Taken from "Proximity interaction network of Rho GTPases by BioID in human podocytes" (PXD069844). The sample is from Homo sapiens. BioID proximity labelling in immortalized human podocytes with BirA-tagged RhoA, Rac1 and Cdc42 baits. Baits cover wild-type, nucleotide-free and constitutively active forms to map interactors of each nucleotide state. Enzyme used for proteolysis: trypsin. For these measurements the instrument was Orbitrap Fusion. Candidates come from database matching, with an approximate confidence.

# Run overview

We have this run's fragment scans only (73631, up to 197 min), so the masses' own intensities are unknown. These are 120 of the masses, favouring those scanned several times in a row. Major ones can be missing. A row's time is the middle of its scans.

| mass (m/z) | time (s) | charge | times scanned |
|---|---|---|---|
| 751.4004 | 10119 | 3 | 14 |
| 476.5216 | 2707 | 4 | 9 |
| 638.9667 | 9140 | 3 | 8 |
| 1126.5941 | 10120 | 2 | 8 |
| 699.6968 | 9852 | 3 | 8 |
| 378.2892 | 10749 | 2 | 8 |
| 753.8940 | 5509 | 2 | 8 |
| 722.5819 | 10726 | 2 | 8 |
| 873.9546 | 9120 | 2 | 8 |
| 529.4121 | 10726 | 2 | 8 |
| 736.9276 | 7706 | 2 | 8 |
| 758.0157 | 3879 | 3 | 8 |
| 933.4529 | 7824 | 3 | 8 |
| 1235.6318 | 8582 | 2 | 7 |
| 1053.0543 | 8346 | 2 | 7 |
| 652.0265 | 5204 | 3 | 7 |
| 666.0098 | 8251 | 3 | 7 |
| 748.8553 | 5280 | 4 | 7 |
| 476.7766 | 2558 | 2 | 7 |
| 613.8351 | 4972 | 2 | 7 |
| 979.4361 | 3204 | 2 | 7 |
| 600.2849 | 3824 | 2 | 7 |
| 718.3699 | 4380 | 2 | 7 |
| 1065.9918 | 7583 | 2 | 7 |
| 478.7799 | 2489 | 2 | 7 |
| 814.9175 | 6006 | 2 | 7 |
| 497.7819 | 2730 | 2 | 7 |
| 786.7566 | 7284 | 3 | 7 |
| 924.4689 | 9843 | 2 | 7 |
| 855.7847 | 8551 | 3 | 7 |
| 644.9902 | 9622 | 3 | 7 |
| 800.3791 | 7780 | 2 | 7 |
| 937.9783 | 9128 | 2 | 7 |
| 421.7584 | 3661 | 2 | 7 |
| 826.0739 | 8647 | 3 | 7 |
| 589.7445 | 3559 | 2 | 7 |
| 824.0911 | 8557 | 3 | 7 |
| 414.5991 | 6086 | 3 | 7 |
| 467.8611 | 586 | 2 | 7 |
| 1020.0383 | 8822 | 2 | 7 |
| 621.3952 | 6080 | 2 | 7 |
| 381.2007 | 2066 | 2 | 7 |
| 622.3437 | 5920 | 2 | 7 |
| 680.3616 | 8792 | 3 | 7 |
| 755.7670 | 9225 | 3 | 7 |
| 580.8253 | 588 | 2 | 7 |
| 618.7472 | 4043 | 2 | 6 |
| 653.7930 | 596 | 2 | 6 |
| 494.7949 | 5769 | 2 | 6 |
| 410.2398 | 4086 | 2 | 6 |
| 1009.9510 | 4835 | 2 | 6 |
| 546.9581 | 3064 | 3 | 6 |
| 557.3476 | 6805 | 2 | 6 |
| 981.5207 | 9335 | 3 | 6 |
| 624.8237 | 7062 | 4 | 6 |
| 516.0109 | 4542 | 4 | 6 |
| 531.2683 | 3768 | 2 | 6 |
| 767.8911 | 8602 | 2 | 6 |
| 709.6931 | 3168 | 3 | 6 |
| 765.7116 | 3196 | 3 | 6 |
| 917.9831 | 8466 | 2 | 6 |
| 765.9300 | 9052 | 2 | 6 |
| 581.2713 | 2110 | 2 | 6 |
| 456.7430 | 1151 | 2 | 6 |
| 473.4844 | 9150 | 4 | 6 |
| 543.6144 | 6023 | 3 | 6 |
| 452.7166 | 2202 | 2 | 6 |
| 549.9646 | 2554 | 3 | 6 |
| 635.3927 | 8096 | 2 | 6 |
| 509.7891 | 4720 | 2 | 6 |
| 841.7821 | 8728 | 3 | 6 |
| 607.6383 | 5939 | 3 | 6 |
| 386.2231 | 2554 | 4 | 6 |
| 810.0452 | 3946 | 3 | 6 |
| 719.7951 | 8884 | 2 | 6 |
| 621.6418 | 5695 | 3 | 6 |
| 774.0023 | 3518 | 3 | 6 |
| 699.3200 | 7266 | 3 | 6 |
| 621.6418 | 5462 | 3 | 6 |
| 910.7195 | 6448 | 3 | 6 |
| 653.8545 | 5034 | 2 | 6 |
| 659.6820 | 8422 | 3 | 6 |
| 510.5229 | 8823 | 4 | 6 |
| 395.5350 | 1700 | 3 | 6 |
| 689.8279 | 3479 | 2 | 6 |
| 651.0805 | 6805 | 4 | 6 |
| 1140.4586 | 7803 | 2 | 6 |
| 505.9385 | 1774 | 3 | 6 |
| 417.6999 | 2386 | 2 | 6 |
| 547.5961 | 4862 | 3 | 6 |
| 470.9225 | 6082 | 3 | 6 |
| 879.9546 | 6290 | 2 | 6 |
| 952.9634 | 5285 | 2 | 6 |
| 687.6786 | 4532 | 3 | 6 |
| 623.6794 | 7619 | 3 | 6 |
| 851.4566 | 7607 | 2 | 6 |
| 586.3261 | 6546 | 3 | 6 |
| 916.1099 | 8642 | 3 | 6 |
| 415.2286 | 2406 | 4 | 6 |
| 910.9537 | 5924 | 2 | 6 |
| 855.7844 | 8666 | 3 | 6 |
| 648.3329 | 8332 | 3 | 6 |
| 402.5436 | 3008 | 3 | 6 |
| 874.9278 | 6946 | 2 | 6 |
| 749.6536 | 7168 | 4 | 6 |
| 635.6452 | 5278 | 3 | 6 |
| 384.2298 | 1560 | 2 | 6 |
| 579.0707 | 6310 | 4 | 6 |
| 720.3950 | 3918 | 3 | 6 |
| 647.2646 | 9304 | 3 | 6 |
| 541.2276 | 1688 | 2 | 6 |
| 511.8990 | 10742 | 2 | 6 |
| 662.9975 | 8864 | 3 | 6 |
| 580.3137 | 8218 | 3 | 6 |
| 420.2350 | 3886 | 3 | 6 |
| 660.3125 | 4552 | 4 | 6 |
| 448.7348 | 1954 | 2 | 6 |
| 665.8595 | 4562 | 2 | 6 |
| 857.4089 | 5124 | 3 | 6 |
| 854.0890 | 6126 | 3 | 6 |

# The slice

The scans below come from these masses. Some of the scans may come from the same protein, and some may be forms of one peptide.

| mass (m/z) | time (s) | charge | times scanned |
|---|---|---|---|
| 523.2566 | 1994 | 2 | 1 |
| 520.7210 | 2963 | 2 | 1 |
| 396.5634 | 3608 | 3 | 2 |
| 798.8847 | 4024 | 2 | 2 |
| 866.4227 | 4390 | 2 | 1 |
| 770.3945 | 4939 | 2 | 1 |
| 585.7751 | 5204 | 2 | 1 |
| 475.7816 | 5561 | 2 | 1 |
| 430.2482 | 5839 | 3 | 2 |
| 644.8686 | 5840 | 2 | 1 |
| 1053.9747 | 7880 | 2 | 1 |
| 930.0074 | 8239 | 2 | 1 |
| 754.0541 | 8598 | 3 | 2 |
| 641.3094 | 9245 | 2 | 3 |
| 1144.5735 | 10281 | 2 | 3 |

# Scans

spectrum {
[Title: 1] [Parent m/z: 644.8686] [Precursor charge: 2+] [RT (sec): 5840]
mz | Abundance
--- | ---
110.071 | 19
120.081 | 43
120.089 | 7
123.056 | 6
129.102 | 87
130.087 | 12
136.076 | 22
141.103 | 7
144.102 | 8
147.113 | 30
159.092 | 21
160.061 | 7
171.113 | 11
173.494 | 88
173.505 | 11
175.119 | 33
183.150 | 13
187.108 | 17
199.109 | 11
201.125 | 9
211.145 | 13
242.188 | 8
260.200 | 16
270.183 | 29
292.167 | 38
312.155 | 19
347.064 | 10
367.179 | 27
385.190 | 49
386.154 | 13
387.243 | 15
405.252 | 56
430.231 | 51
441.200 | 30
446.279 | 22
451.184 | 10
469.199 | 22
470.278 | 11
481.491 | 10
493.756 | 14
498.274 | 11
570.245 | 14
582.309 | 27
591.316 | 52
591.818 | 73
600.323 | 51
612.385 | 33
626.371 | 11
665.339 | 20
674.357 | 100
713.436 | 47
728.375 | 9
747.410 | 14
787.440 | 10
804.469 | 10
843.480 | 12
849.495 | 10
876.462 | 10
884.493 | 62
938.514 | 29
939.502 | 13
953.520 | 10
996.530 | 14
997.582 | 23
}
What each peak is:
y1 +K: 147.113
y4 +PEG: 430.231
y6 +PF: 674.357
y7 +I: 787.440
y8 +P: 884.493
y9 +L: 997.582
b2 +YK: 292.167
b3 +L: 405.252
y1-H2O: 129.102
y1-NH3: 130.087
y2-NH3: 187.108
b3-H2O: 387.243
b8-NH3^2+: 470.278
F immonium: 120.081
Y immonium: 136.076
Matches:
1. YKLPIPFPEGK | high
Protein: Serine/threonine-protein kinase VRK2 (VRK2, Q86Y07)
Apparently also in the isolation window: HQTLQGLAFPLQPEAQR, 3+, precursor 645.35. Ions: y1 175.119, b6 665.339, y6 728.375, y8 938.514, b9 996.530

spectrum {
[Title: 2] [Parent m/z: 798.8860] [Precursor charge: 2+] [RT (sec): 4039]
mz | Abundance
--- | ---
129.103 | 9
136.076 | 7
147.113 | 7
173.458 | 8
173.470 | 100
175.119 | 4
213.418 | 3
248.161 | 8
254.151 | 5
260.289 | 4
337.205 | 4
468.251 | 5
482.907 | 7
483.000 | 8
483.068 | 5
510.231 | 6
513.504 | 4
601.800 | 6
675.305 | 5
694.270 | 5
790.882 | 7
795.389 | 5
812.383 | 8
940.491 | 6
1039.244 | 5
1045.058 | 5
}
What each peak is:
y1 +K: 147.113
y2 +T: 248.161
y4 +GY: 468.251
y7 +NET: 812.383
y8 +K: 940.491
b5: 510.231
b12^2+: 675.305
y1-H2O: 129.103
a3: 254.151
Y immonium: 136.076
Matches:
1. [Gln->pyro-Glu]-QAVNNFKNETGYTK | fairly high
Protein: E3 ubiquitin-protein ligase RBBP6 (RBBP6, Q7Z6E9)

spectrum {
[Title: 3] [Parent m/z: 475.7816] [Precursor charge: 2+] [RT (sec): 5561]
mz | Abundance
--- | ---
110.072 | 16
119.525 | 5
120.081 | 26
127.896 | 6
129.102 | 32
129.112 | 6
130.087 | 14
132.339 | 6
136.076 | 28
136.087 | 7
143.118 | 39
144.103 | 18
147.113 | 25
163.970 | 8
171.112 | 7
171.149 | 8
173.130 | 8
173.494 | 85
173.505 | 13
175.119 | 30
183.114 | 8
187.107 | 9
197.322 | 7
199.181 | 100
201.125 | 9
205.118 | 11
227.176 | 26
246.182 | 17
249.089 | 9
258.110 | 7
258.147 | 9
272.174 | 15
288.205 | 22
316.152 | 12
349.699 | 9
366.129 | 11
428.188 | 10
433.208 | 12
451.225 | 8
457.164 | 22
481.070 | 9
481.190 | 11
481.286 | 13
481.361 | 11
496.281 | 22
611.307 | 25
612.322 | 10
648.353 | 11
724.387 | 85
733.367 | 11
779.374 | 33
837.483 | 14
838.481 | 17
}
What each peak is:
y1 +K: 147.113
y2 +V: 246.182
y4 +SY: 496.281
y5 +D: 611.307
y6 +L: 724.387
y7 +L: 837.483
b2 +LL: 227.176
y1-H2O: 129.102
y1-NH3: 130.087
a2: 199.181
internal LDS: 316.152
internal DSY: 366.129
Y immonium: 136.076
Matches:
1. LLLDSYVK | high
Protein: Serine/threonine-protein kinase PAK 6 (PAK6, Q9NQU5)

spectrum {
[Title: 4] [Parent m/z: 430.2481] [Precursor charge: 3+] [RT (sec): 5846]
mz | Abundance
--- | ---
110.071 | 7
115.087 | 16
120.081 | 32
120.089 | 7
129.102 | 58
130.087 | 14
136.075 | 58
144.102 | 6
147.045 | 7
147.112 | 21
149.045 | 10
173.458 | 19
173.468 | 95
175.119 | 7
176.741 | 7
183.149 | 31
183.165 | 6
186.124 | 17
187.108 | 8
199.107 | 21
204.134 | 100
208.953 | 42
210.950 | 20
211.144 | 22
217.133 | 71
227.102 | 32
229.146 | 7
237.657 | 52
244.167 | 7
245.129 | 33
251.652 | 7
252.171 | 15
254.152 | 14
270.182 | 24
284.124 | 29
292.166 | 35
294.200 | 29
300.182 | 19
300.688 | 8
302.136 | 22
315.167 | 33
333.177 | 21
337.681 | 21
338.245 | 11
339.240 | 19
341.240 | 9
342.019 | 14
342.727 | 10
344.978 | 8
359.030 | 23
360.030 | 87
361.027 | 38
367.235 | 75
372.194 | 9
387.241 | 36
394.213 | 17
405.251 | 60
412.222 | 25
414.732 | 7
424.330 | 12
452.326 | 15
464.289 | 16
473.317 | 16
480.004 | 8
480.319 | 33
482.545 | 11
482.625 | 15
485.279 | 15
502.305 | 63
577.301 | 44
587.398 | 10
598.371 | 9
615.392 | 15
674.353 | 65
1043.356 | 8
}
Same neutral mass as scan 1, at another charge and at about the same time. Shared peaks include that scan's b2, b3, y1 and y6.
What each peak is:
y1 +K: 147.112
y2 +G: 204.134
y3 +E: 333.177
y5 +FP: 577.301
y6 +P: 674.353
y6^2+: 337.681
b2 +YK: 292.166
b3 +L: 405.251
b4 +P: 502.305
b4^2+: 251.652
b5 +I: 615.392
y1-H2O: 129.102
y1-NH3: 130.087
y2-H2O: 186.124
y2-NH3: 187.108
y3-H2O: 315.167
y4-H2O: 412.222
b3-H2O: 387.241
b4-NH3: 485.279
b5-NH3: 598.371
internal PEG: 284.124
internal KLP: 339.240
internal KLPI: 452.326
F immonium: 120.081
Y immonium: 136.075
Matches:
1. YKLPIPFPEGK | high
Protein: Serine/threonine-protein kinase VRK2 (VRK2, Q86Y07)

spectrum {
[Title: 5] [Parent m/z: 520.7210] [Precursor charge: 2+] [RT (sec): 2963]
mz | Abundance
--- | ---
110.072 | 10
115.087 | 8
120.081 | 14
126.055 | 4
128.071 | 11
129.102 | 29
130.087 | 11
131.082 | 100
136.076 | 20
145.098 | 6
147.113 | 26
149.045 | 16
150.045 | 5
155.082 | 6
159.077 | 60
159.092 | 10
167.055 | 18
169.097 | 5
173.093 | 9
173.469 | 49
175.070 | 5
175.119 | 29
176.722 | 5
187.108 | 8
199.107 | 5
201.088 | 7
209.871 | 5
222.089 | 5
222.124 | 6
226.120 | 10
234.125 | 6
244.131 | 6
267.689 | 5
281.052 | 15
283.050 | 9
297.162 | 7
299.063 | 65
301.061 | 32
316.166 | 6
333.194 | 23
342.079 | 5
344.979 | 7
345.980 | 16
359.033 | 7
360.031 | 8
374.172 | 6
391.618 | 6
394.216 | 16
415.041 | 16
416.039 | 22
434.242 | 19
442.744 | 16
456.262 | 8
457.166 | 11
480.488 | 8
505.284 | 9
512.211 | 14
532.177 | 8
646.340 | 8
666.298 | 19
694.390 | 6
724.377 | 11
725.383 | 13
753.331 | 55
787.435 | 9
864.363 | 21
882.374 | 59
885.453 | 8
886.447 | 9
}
What each peak is:
y1 +K: 147.113
y2 +W: 333.194
y3 +T: 434.242
y4 +A: 505.284
y5 +C[Carboxymethyl]: 666.298
y6 +S: 753.331
y7 +E: 882.374
b2 +SA: 159.077
y1-H2O: 129.102
y1-NH3: 130.087
y2-NH3: 316.166
y7-H2O: 864.363
a2: 131.082
precursor-NH3^2+: 512.211
W immonium: 159.092
Matches:
1. SAESC[Carboxymethyl]ATWK | high
Protein: Serine/threonine-protein kinase VRK2 (VRK2, Q86Y07)

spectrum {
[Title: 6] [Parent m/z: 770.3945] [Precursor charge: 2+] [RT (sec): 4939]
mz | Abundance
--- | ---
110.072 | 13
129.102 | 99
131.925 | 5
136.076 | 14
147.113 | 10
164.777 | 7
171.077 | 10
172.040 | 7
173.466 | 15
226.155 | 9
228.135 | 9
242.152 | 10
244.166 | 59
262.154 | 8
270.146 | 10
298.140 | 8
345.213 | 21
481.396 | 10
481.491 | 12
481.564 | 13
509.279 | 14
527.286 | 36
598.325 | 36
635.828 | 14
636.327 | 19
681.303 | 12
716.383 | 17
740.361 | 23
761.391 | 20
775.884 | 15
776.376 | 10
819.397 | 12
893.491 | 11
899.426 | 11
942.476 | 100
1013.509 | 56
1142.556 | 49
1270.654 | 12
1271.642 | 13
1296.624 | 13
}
What each peak is:
y1 +K: 147.113
y2 +P: 244.166
y3 +T: 345.213
y6 +GWQ: 716.383
y8 +PE: 942.476
y9 +A: 1013.509
y10 +E: 1142.556
y11 +K: 1270.654
y11^2+: 635.828
b3 +[Formyl]-AGL: 270.146
b5 +KE: 527.286
b6 +A: 598.325
b12: 1296.624
y1-H2O: 129.102
y2-H2O: 226.155
b5-H2O: 509.279
a3: 242.152
precursor-H2O^2+: 761.391
internal EAP: 298.140
y11^2+ isotope: 636.327
Matches:
1. [Formyl]-AGLKEAPEGWQTPK | fairly high
Protein: Small ribosomal subunit protein mS38 (AURKAIP1, Q9NWT8)

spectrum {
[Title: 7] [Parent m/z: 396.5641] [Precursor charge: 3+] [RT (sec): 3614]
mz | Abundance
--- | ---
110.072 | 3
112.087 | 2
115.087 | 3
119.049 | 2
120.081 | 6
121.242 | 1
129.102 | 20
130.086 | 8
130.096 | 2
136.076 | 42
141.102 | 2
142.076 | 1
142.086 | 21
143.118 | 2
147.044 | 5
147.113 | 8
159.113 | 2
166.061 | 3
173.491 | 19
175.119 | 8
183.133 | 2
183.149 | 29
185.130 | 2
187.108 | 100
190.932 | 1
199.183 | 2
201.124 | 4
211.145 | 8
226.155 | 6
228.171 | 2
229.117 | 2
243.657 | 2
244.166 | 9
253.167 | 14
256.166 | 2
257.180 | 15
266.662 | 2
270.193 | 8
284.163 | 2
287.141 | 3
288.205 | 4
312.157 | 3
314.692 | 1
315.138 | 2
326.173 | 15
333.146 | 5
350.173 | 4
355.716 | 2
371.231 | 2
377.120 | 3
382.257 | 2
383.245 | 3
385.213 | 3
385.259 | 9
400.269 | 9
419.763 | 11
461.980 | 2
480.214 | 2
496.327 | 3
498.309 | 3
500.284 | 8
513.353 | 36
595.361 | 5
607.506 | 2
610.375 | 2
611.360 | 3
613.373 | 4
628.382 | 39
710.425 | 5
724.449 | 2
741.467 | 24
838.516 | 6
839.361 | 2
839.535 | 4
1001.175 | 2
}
What each peak is:
y1 +R: 175.119
y2 +L: 288.205
y4 +PD: 500.284
y5 +K: 628.382
y5^2+: 314.692
y6 +L: 741.467
y6^2+: 371.231
y2-H2O: 270.193
y3-H2O: 385.213
y5-H2O: 610.375
y5-NH3: 611.360
y6-NH3: 724.449
R-NH3 immonium: 112.087
F immonium: 120.081
Matches:
1. [Acetyl]-SFGILKPDLR | medium
Protein: PMS1 protein homolog 1 (PMS1, P54277), if the peptide is right

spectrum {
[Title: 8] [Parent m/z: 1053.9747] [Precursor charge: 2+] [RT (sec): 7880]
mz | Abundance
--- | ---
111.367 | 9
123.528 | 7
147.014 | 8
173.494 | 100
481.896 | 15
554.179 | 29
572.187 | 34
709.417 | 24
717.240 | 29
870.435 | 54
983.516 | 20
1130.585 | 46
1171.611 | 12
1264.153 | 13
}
What each peak is:
y6: 709.417
y7 +C[Carboxymethyl]: 870.435
y8 +I: 983.516
y9 +F: 1130.585
b5: 572.187
b5-H2O: 554.179
b6-H2O: 717.240
Matches:
1. [Gln->pyro-Glu]-QEEDSYEIFIC[Carboxymethyl]HANVIR | fairly high
Protein: Serine/threonine-protein phosphatase PGAM5, mitochondrial (PGAM5, Q96HS1)

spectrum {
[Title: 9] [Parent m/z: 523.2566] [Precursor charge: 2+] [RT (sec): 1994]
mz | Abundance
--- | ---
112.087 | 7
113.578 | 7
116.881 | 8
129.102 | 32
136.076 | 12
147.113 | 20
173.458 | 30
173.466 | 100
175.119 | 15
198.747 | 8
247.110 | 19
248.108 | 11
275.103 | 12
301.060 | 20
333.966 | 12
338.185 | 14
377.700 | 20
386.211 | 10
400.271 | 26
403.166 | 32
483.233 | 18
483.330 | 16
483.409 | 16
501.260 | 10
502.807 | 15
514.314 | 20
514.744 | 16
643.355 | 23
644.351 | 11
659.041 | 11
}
What each peak is:
y1 +K: 147.113
y3 +PR: 400.271
y4 +N: 514.314
y5 +E: 643.355
y6^2+ +Q: 386.211
b2 +[Gln->pyro-Glu]-QY: 275.103
b3 +Q: 403.166
y1-H2O: 129.102
y6-NH3^2+: 377.700
a2: 247.110
precursor-NH3^2+: 514.744
R-NH3 immonium: 112.087
Y immonium: 136.076
Matches:
1. [Gln->pyro-Glu]-QYQENPRK | high
Protein: Serine/threonine-protein kinase VRK2 (VRK2, Q86Y07)

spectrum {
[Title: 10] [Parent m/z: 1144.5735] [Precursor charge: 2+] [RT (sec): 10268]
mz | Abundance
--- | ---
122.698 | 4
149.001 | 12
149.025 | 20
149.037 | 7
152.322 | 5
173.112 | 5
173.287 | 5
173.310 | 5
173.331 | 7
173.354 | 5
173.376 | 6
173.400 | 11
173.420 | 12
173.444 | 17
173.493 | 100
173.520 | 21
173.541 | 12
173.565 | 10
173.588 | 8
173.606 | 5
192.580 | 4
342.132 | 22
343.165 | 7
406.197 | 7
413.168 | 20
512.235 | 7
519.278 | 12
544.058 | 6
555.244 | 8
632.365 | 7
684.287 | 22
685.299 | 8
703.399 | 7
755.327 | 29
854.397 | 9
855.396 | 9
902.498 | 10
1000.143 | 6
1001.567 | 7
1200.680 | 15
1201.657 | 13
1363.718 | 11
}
What each peak is:
y4: 406.197
y5 +L: 519.278
y6 +I: 632.365
y7 +A: 703.399
y9 +QA: 902.498
y10 +V: 1001.567
y13 +GAA: 1200.680
y14 +Y: 1363.718
b3 +[Formyl]-SIN: 343.165
b5 +PD: 555.244
b6 +E: 684.287
b7 +A: 755.327
b8 +V: 854.397
internal PDE: 342.132
internal PDEA: 413.168
internal PDEAV: 512.235
b8 isotope: 855.396
Matches:
1. [Formyl]-SINPDEAVAYGAAVQAAILSGDK | fairly high
Protein: Heat shock cognate 71 kDa protein (HSPA8, P11142)

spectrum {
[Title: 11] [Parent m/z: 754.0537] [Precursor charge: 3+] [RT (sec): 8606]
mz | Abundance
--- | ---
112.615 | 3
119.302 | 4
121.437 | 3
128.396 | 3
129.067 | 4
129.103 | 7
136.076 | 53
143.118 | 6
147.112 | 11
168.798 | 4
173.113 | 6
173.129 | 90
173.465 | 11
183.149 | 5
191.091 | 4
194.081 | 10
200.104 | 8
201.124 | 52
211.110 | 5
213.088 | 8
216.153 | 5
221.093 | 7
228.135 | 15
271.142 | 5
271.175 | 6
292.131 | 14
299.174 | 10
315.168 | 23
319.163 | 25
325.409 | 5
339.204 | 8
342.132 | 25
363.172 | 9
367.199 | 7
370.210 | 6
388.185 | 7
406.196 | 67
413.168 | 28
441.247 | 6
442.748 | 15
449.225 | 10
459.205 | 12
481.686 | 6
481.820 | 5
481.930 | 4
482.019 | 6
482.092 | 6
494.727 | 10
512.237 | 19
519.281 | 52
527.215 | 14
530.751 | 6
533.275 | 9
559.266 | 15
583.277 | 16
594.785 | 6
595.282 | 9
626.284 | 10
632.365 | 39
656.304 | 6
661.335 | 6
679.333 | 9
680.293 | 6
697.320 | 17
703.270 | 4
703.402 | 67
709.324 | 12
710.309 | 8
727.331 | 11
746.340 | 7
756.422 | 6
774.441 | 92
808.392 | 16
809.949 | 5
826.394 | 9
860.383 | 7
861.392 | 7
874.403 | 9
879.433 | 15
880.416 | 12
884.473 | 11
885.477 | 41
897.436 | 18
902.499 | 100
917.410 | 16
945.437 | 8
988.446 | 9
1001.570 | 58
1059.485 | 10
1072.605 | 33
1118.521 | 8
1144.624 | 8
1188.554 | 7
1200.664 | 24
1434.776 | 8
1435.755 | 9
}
Relative to scan 10, this peptide measures about 27.99 Da lighter. Recurring here: scan 10's y4, y5, y6, y7, y9, y10 and y13. Moved by the same mass: that scan's b3 to 315.168, b7 to 727.331, b8 to 826.394.
What each peak is:
y1 +K: 147.112
y3 +GD: 319.163
y4 +S: 406.196
y5 +L: 519.281
y6 +I: 632.365
y7 +A: 703.402
y8 +A: 774.441
y9 +Q: 902.499
y10 +V: 1001.570
y11 +A: 1072.605
y13 +GA: 1200.664
y15 +AY: 1434.776
b2 +SI: 201.124
b3 +N: 315.168
b7: 727.331
b8 +V: 826.394
b9 +A: 897.436
b12 +YGA: 1188.554
y1-H2O: 129.103
y4-H2O: 388.185
y8-H2O: 756.422
y9-NH3: 885.477
y9-H2O^2+: 442.748
b7-H2O: 709.324
b7-NH3: 710.309
b8-H2O: 808.392
b9-H2O: 879.433
b9-NH3: 880.416
a2: 173.129
internal GA: 129.067
internal QA: 200.104
internal PD: 213.088
internal YG: 221.093
internal IN: 228.135
internal QAA: 271.142
internal AYG: 292.131
internal AVQ: 299.174
internal PDE: 342.132
internal AAVQ: 370.210
internal PDEA: 413.168
internal PDEAV: 512.237
internal PDEAVA: 583.277
Y immonium: 136.076
Matches:
1. SINPDEAVAYGAAVQAAILSGDK | high
Protein: Heat shock cognate 71 kDa protein (HSPA8, P11142)

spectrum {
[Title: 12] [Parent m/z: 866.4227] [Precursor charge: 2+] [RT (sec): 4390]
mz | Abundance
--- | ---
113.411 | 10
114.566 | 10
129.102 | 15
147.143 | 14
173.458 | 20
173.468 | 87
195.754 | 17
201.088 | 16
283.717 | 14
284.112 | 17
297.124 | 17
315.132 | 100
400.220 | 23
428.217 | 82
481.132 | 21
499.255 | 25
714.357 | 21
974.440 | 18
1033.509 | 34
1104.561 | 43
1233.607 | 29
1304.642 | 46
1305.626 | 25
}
What each peak is:
y10: 1104.561
y11 +E: 1233.607
y12 +A: 1304.642
b2 +[Formyl]-TA: 201.088
b3 +N: 315.132
b4 +L: 428.217
b5 +A: 499.255
y1-H2O: 129.102
b3-H2O: 297.124
a4: 400.220
Matches:
1. [Formyl]-TANLAEANASEEDKIK | very low
Protein: E3 ubiquitin-protein ligase RBBP6 (RBBP6, Q7Z6E9), if the peptide is right

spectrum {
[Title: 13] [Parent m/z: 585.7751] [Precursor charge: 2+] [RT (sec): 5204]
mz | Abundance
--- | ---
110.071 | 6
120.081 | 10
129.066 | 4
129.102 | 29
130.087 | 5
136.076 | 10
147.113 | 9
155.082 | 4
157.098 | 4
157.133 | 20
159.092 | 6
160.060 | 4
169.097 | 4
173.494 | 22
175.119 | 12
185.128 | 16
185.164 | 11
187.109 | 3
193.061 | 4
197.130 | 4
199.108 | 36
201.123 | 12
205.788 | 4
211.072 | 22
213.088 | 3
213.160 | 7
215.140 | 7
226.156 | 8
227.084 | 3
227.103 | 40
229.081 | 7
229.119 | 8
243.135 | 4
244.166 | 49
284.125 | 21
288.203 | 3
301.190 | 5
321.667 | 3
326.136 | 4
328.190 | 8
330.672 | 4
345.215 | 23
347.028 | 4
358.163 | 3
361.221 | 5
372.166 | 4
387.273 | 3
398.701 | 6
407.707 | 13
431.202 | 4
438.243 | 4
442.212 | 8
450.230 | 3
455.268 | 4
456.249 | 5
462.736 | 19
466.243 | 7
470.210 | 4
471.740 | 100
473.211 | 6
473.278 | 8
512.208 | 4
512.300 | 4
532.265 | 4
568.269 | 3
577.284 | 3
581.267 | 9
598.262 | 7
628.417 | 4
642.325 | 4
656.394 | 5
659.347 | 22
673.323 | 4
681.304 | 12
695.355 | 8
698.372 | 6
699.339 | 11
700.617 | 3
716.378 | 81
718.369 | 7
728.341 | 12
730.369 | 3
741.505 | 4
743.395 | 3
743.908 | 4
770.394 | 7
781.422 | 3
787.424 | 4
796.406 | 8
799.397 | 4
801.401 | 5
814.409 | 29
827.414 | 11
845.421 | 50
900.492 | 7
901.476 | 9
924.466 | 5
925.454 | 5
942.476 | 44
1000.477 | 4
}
Compared with scan 6, this peptide measures about 369.24 Da lighter. Recurring here: that scan's y1, y2, y3, y6 and y8. Shifted by that mass: scan 6's b6 to 229.081 (b2 here).
What each peak is:
y1 +K: 147.113
y2 +P: 244.166
y3 +T: 345.215
y4 +Q: 473.278
y5 +W: 659.347
y6 +G: 716.378
y7 +E: 845.421
y8 +P: 942.476
y8^2+: 471.740
b2 +[Formyl]-EA: 229.081
b3 +P: 326.136
b5 +EG: 512.208
y1-H2O: 129.102
y1-NH3: 130.087
y2-H2O: 226.156
y3-NH3: 328.190
y4-H2O: 455.268
y4-NH3: 456.249
y5-NH3: 642.325
y5-NH3^2+: 321.667
y6-H2O: 698.372
y6-NH3: 699.339
y7-H2O: 827.414
y8-H2O: 924.466
y8-NH3: 925.454
y8-H2O^2+: 462.736
b2-H2O: 211.072
internal AP: 169.097
internal TP: 199.108
internal PE: 227.103
internal PEG: 284.125
internal GWQ: 372.166
internal PEGWQ: 598.262
W immonium: 159.092
Matches:
1. [Formyl]-EAPEGWQTPK | fairly high
Protein: Small ribosomal subunit protein mS38 (AURKAIP1, Q9NWT8)

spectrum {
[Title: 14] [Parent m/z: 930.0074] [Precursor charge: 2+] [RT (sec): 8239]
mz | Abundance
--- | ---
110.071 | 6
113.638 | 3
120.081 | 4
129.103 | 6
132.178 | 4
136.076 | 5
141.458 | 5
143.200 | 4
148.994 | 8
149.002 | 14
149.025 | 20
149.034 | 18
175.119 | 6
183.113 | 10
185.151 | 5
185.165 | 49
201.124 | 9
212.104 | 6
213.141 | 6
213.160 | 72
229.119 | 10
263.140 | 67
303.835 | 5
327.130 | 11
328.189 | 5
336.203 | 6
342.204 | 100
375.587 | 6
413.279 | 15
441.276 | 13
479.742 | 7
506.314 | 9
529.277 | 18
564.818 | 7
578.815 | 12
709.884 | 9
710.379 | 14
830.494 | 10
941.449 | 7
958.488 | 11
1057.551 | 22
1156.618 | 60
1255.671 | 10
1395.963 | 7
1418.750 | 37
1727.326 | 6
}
What each peak is:
y1 +R: 175.119
y13: 1418.750
y13^2+: 709.884
b2 +[Formyl]-LS: 229.119
b3 +V: 328.189
b4 +I: 441.276
b11: 1156.618
b11^2+: 578.815
y5-H2O: 529.277
a2: 201.124
a4: 413.279
y13^2+ isotope: 710.379
Matches:
1. [Formyl]-LSVISSNTLRGRSPTSR | very low
Protein: Serine/threonine-protein kinase PAK 6 (PAK6, Q9NQU5), if the peptide is right

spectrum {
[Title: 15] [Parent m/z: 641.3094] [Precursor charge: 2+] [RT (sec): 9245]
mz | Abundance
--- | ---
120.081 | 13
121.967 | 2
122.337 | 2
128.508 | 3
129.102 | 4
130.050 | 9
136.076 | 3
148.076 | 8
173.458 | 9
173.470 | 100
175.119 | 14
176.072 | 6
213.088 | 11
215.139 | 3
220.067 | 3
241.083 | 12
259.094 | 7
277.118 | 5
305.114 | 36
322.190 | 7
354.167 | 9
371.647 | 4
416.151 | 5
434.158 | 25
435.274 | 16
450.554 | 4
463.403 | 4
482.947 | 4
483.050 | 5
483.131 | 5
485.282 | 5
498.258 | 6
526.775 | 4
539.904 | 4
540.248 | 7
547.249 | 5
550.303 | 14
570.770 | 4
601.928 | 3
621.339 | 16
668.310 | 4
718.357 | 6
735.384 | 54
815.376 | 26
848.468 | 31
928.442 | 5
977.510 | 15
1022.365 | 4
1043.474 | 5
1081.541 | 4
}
What each peak is:
y1 +R: 175.119
y2 +F: 322.190
y3 +L: 435.274
y4 +D: 550.303
y5 +A: 621.339
y6 +N: 735.384
y7 +L: 848.468
y8 +E: 977.510
b1 +[Formyl]-F: 176.072
b2 +E: 305.114
b3 +E: 434.158
b4 +L: 547.249
y6-NH3: 718.357
b3-H2O: 416.151
a1: 148.076
a2: 277.118
internal EE-H2O: 241.083
internal EE: 259.094
F immonium: 120.081
Matches:
1. [Formyl]-FEELNADLFR | fairly high
Protein: Heat shock cognate 71 kDa protein (HSPA8, P11142) (or a close relative)

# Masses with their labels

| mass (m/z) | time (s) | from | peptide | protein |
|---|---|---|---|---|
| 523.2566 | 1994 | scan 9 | [Gln->pyro-Glu]-QYQENPRK | VRK2 |
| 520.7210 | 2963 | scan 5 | SAESC[Carboxymethyl]ATWK | VRK2 |
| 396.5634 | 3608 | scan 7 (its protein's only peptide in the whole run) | [Acetyl]-SFGILKPDLR (uncertain) | PMS1, if the peptide is right (rests on one peptide) |
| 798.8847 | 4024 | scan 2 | [Gln->pyro-Glu]-QAVNNFKNETGYTK | RBBP6 |
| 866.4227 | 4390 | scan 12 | [Formyl]-TANLAEANASEEDKIK (only a guess) | RBBP6, if the peptide is right |
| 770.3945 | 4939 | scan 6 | [Formyl]-AGLKEAPEGWQTPK | AURKAIP1 |
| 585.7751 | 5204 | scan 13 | [Formyl]-EAPEGWQTPK | AURKAIP1 |
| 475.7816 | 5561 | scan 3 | LLLDSYVK | PAK6 |
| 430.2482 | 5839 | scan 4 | YKLPIPFPEGK | VRK2 |
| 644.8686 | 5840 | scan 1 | YKLPIPFPEGK | VRK2 |
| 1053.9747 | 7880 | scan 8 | [Gln->pyro-Glu]-QEEDSYEIFIC[Carboxymethyl]HANVIR | PGAM5 |
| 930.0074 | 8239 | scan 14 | [Formyl]-LSVISSNTLRGRSPTSR (only a guess) | PAK6, if the peptide is right |
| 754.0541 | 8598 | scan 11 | SINPDEAVAYGAAVQAAILSGDK | HSPA8 |
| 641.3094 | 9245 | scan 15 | [Formyl]-FEELNADLFR | HSPA8 (or a close relative) |
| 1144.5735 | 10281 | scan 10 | [Formyl]-SINPDEAVAYGAAVQAAILSGDK | HSPA8 |

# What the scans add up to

- Scans 1, 4, 5 and 9: 3 peptides of Serine/threonine-protein kinase VRK2 (VRK2, Q86Y07). These scans cover residues 9-19, 201-208 and 369-377 of its 508 residues.
- Scans 6 and 13: 2 peptides of Small ribosomal subunit protein mS38 (AURKAIP1, Q9NWT8). These scans cover residues 180-193 of its 199 residues.
- Scans 10, 11 and 15: 2 peptides of Heat shock cognate 71 kDa protein (HSPA8, P11142). These scans cover residues 302-311 and 362-384 of its 646 residues. 1 of the peptides could also come from a close relative.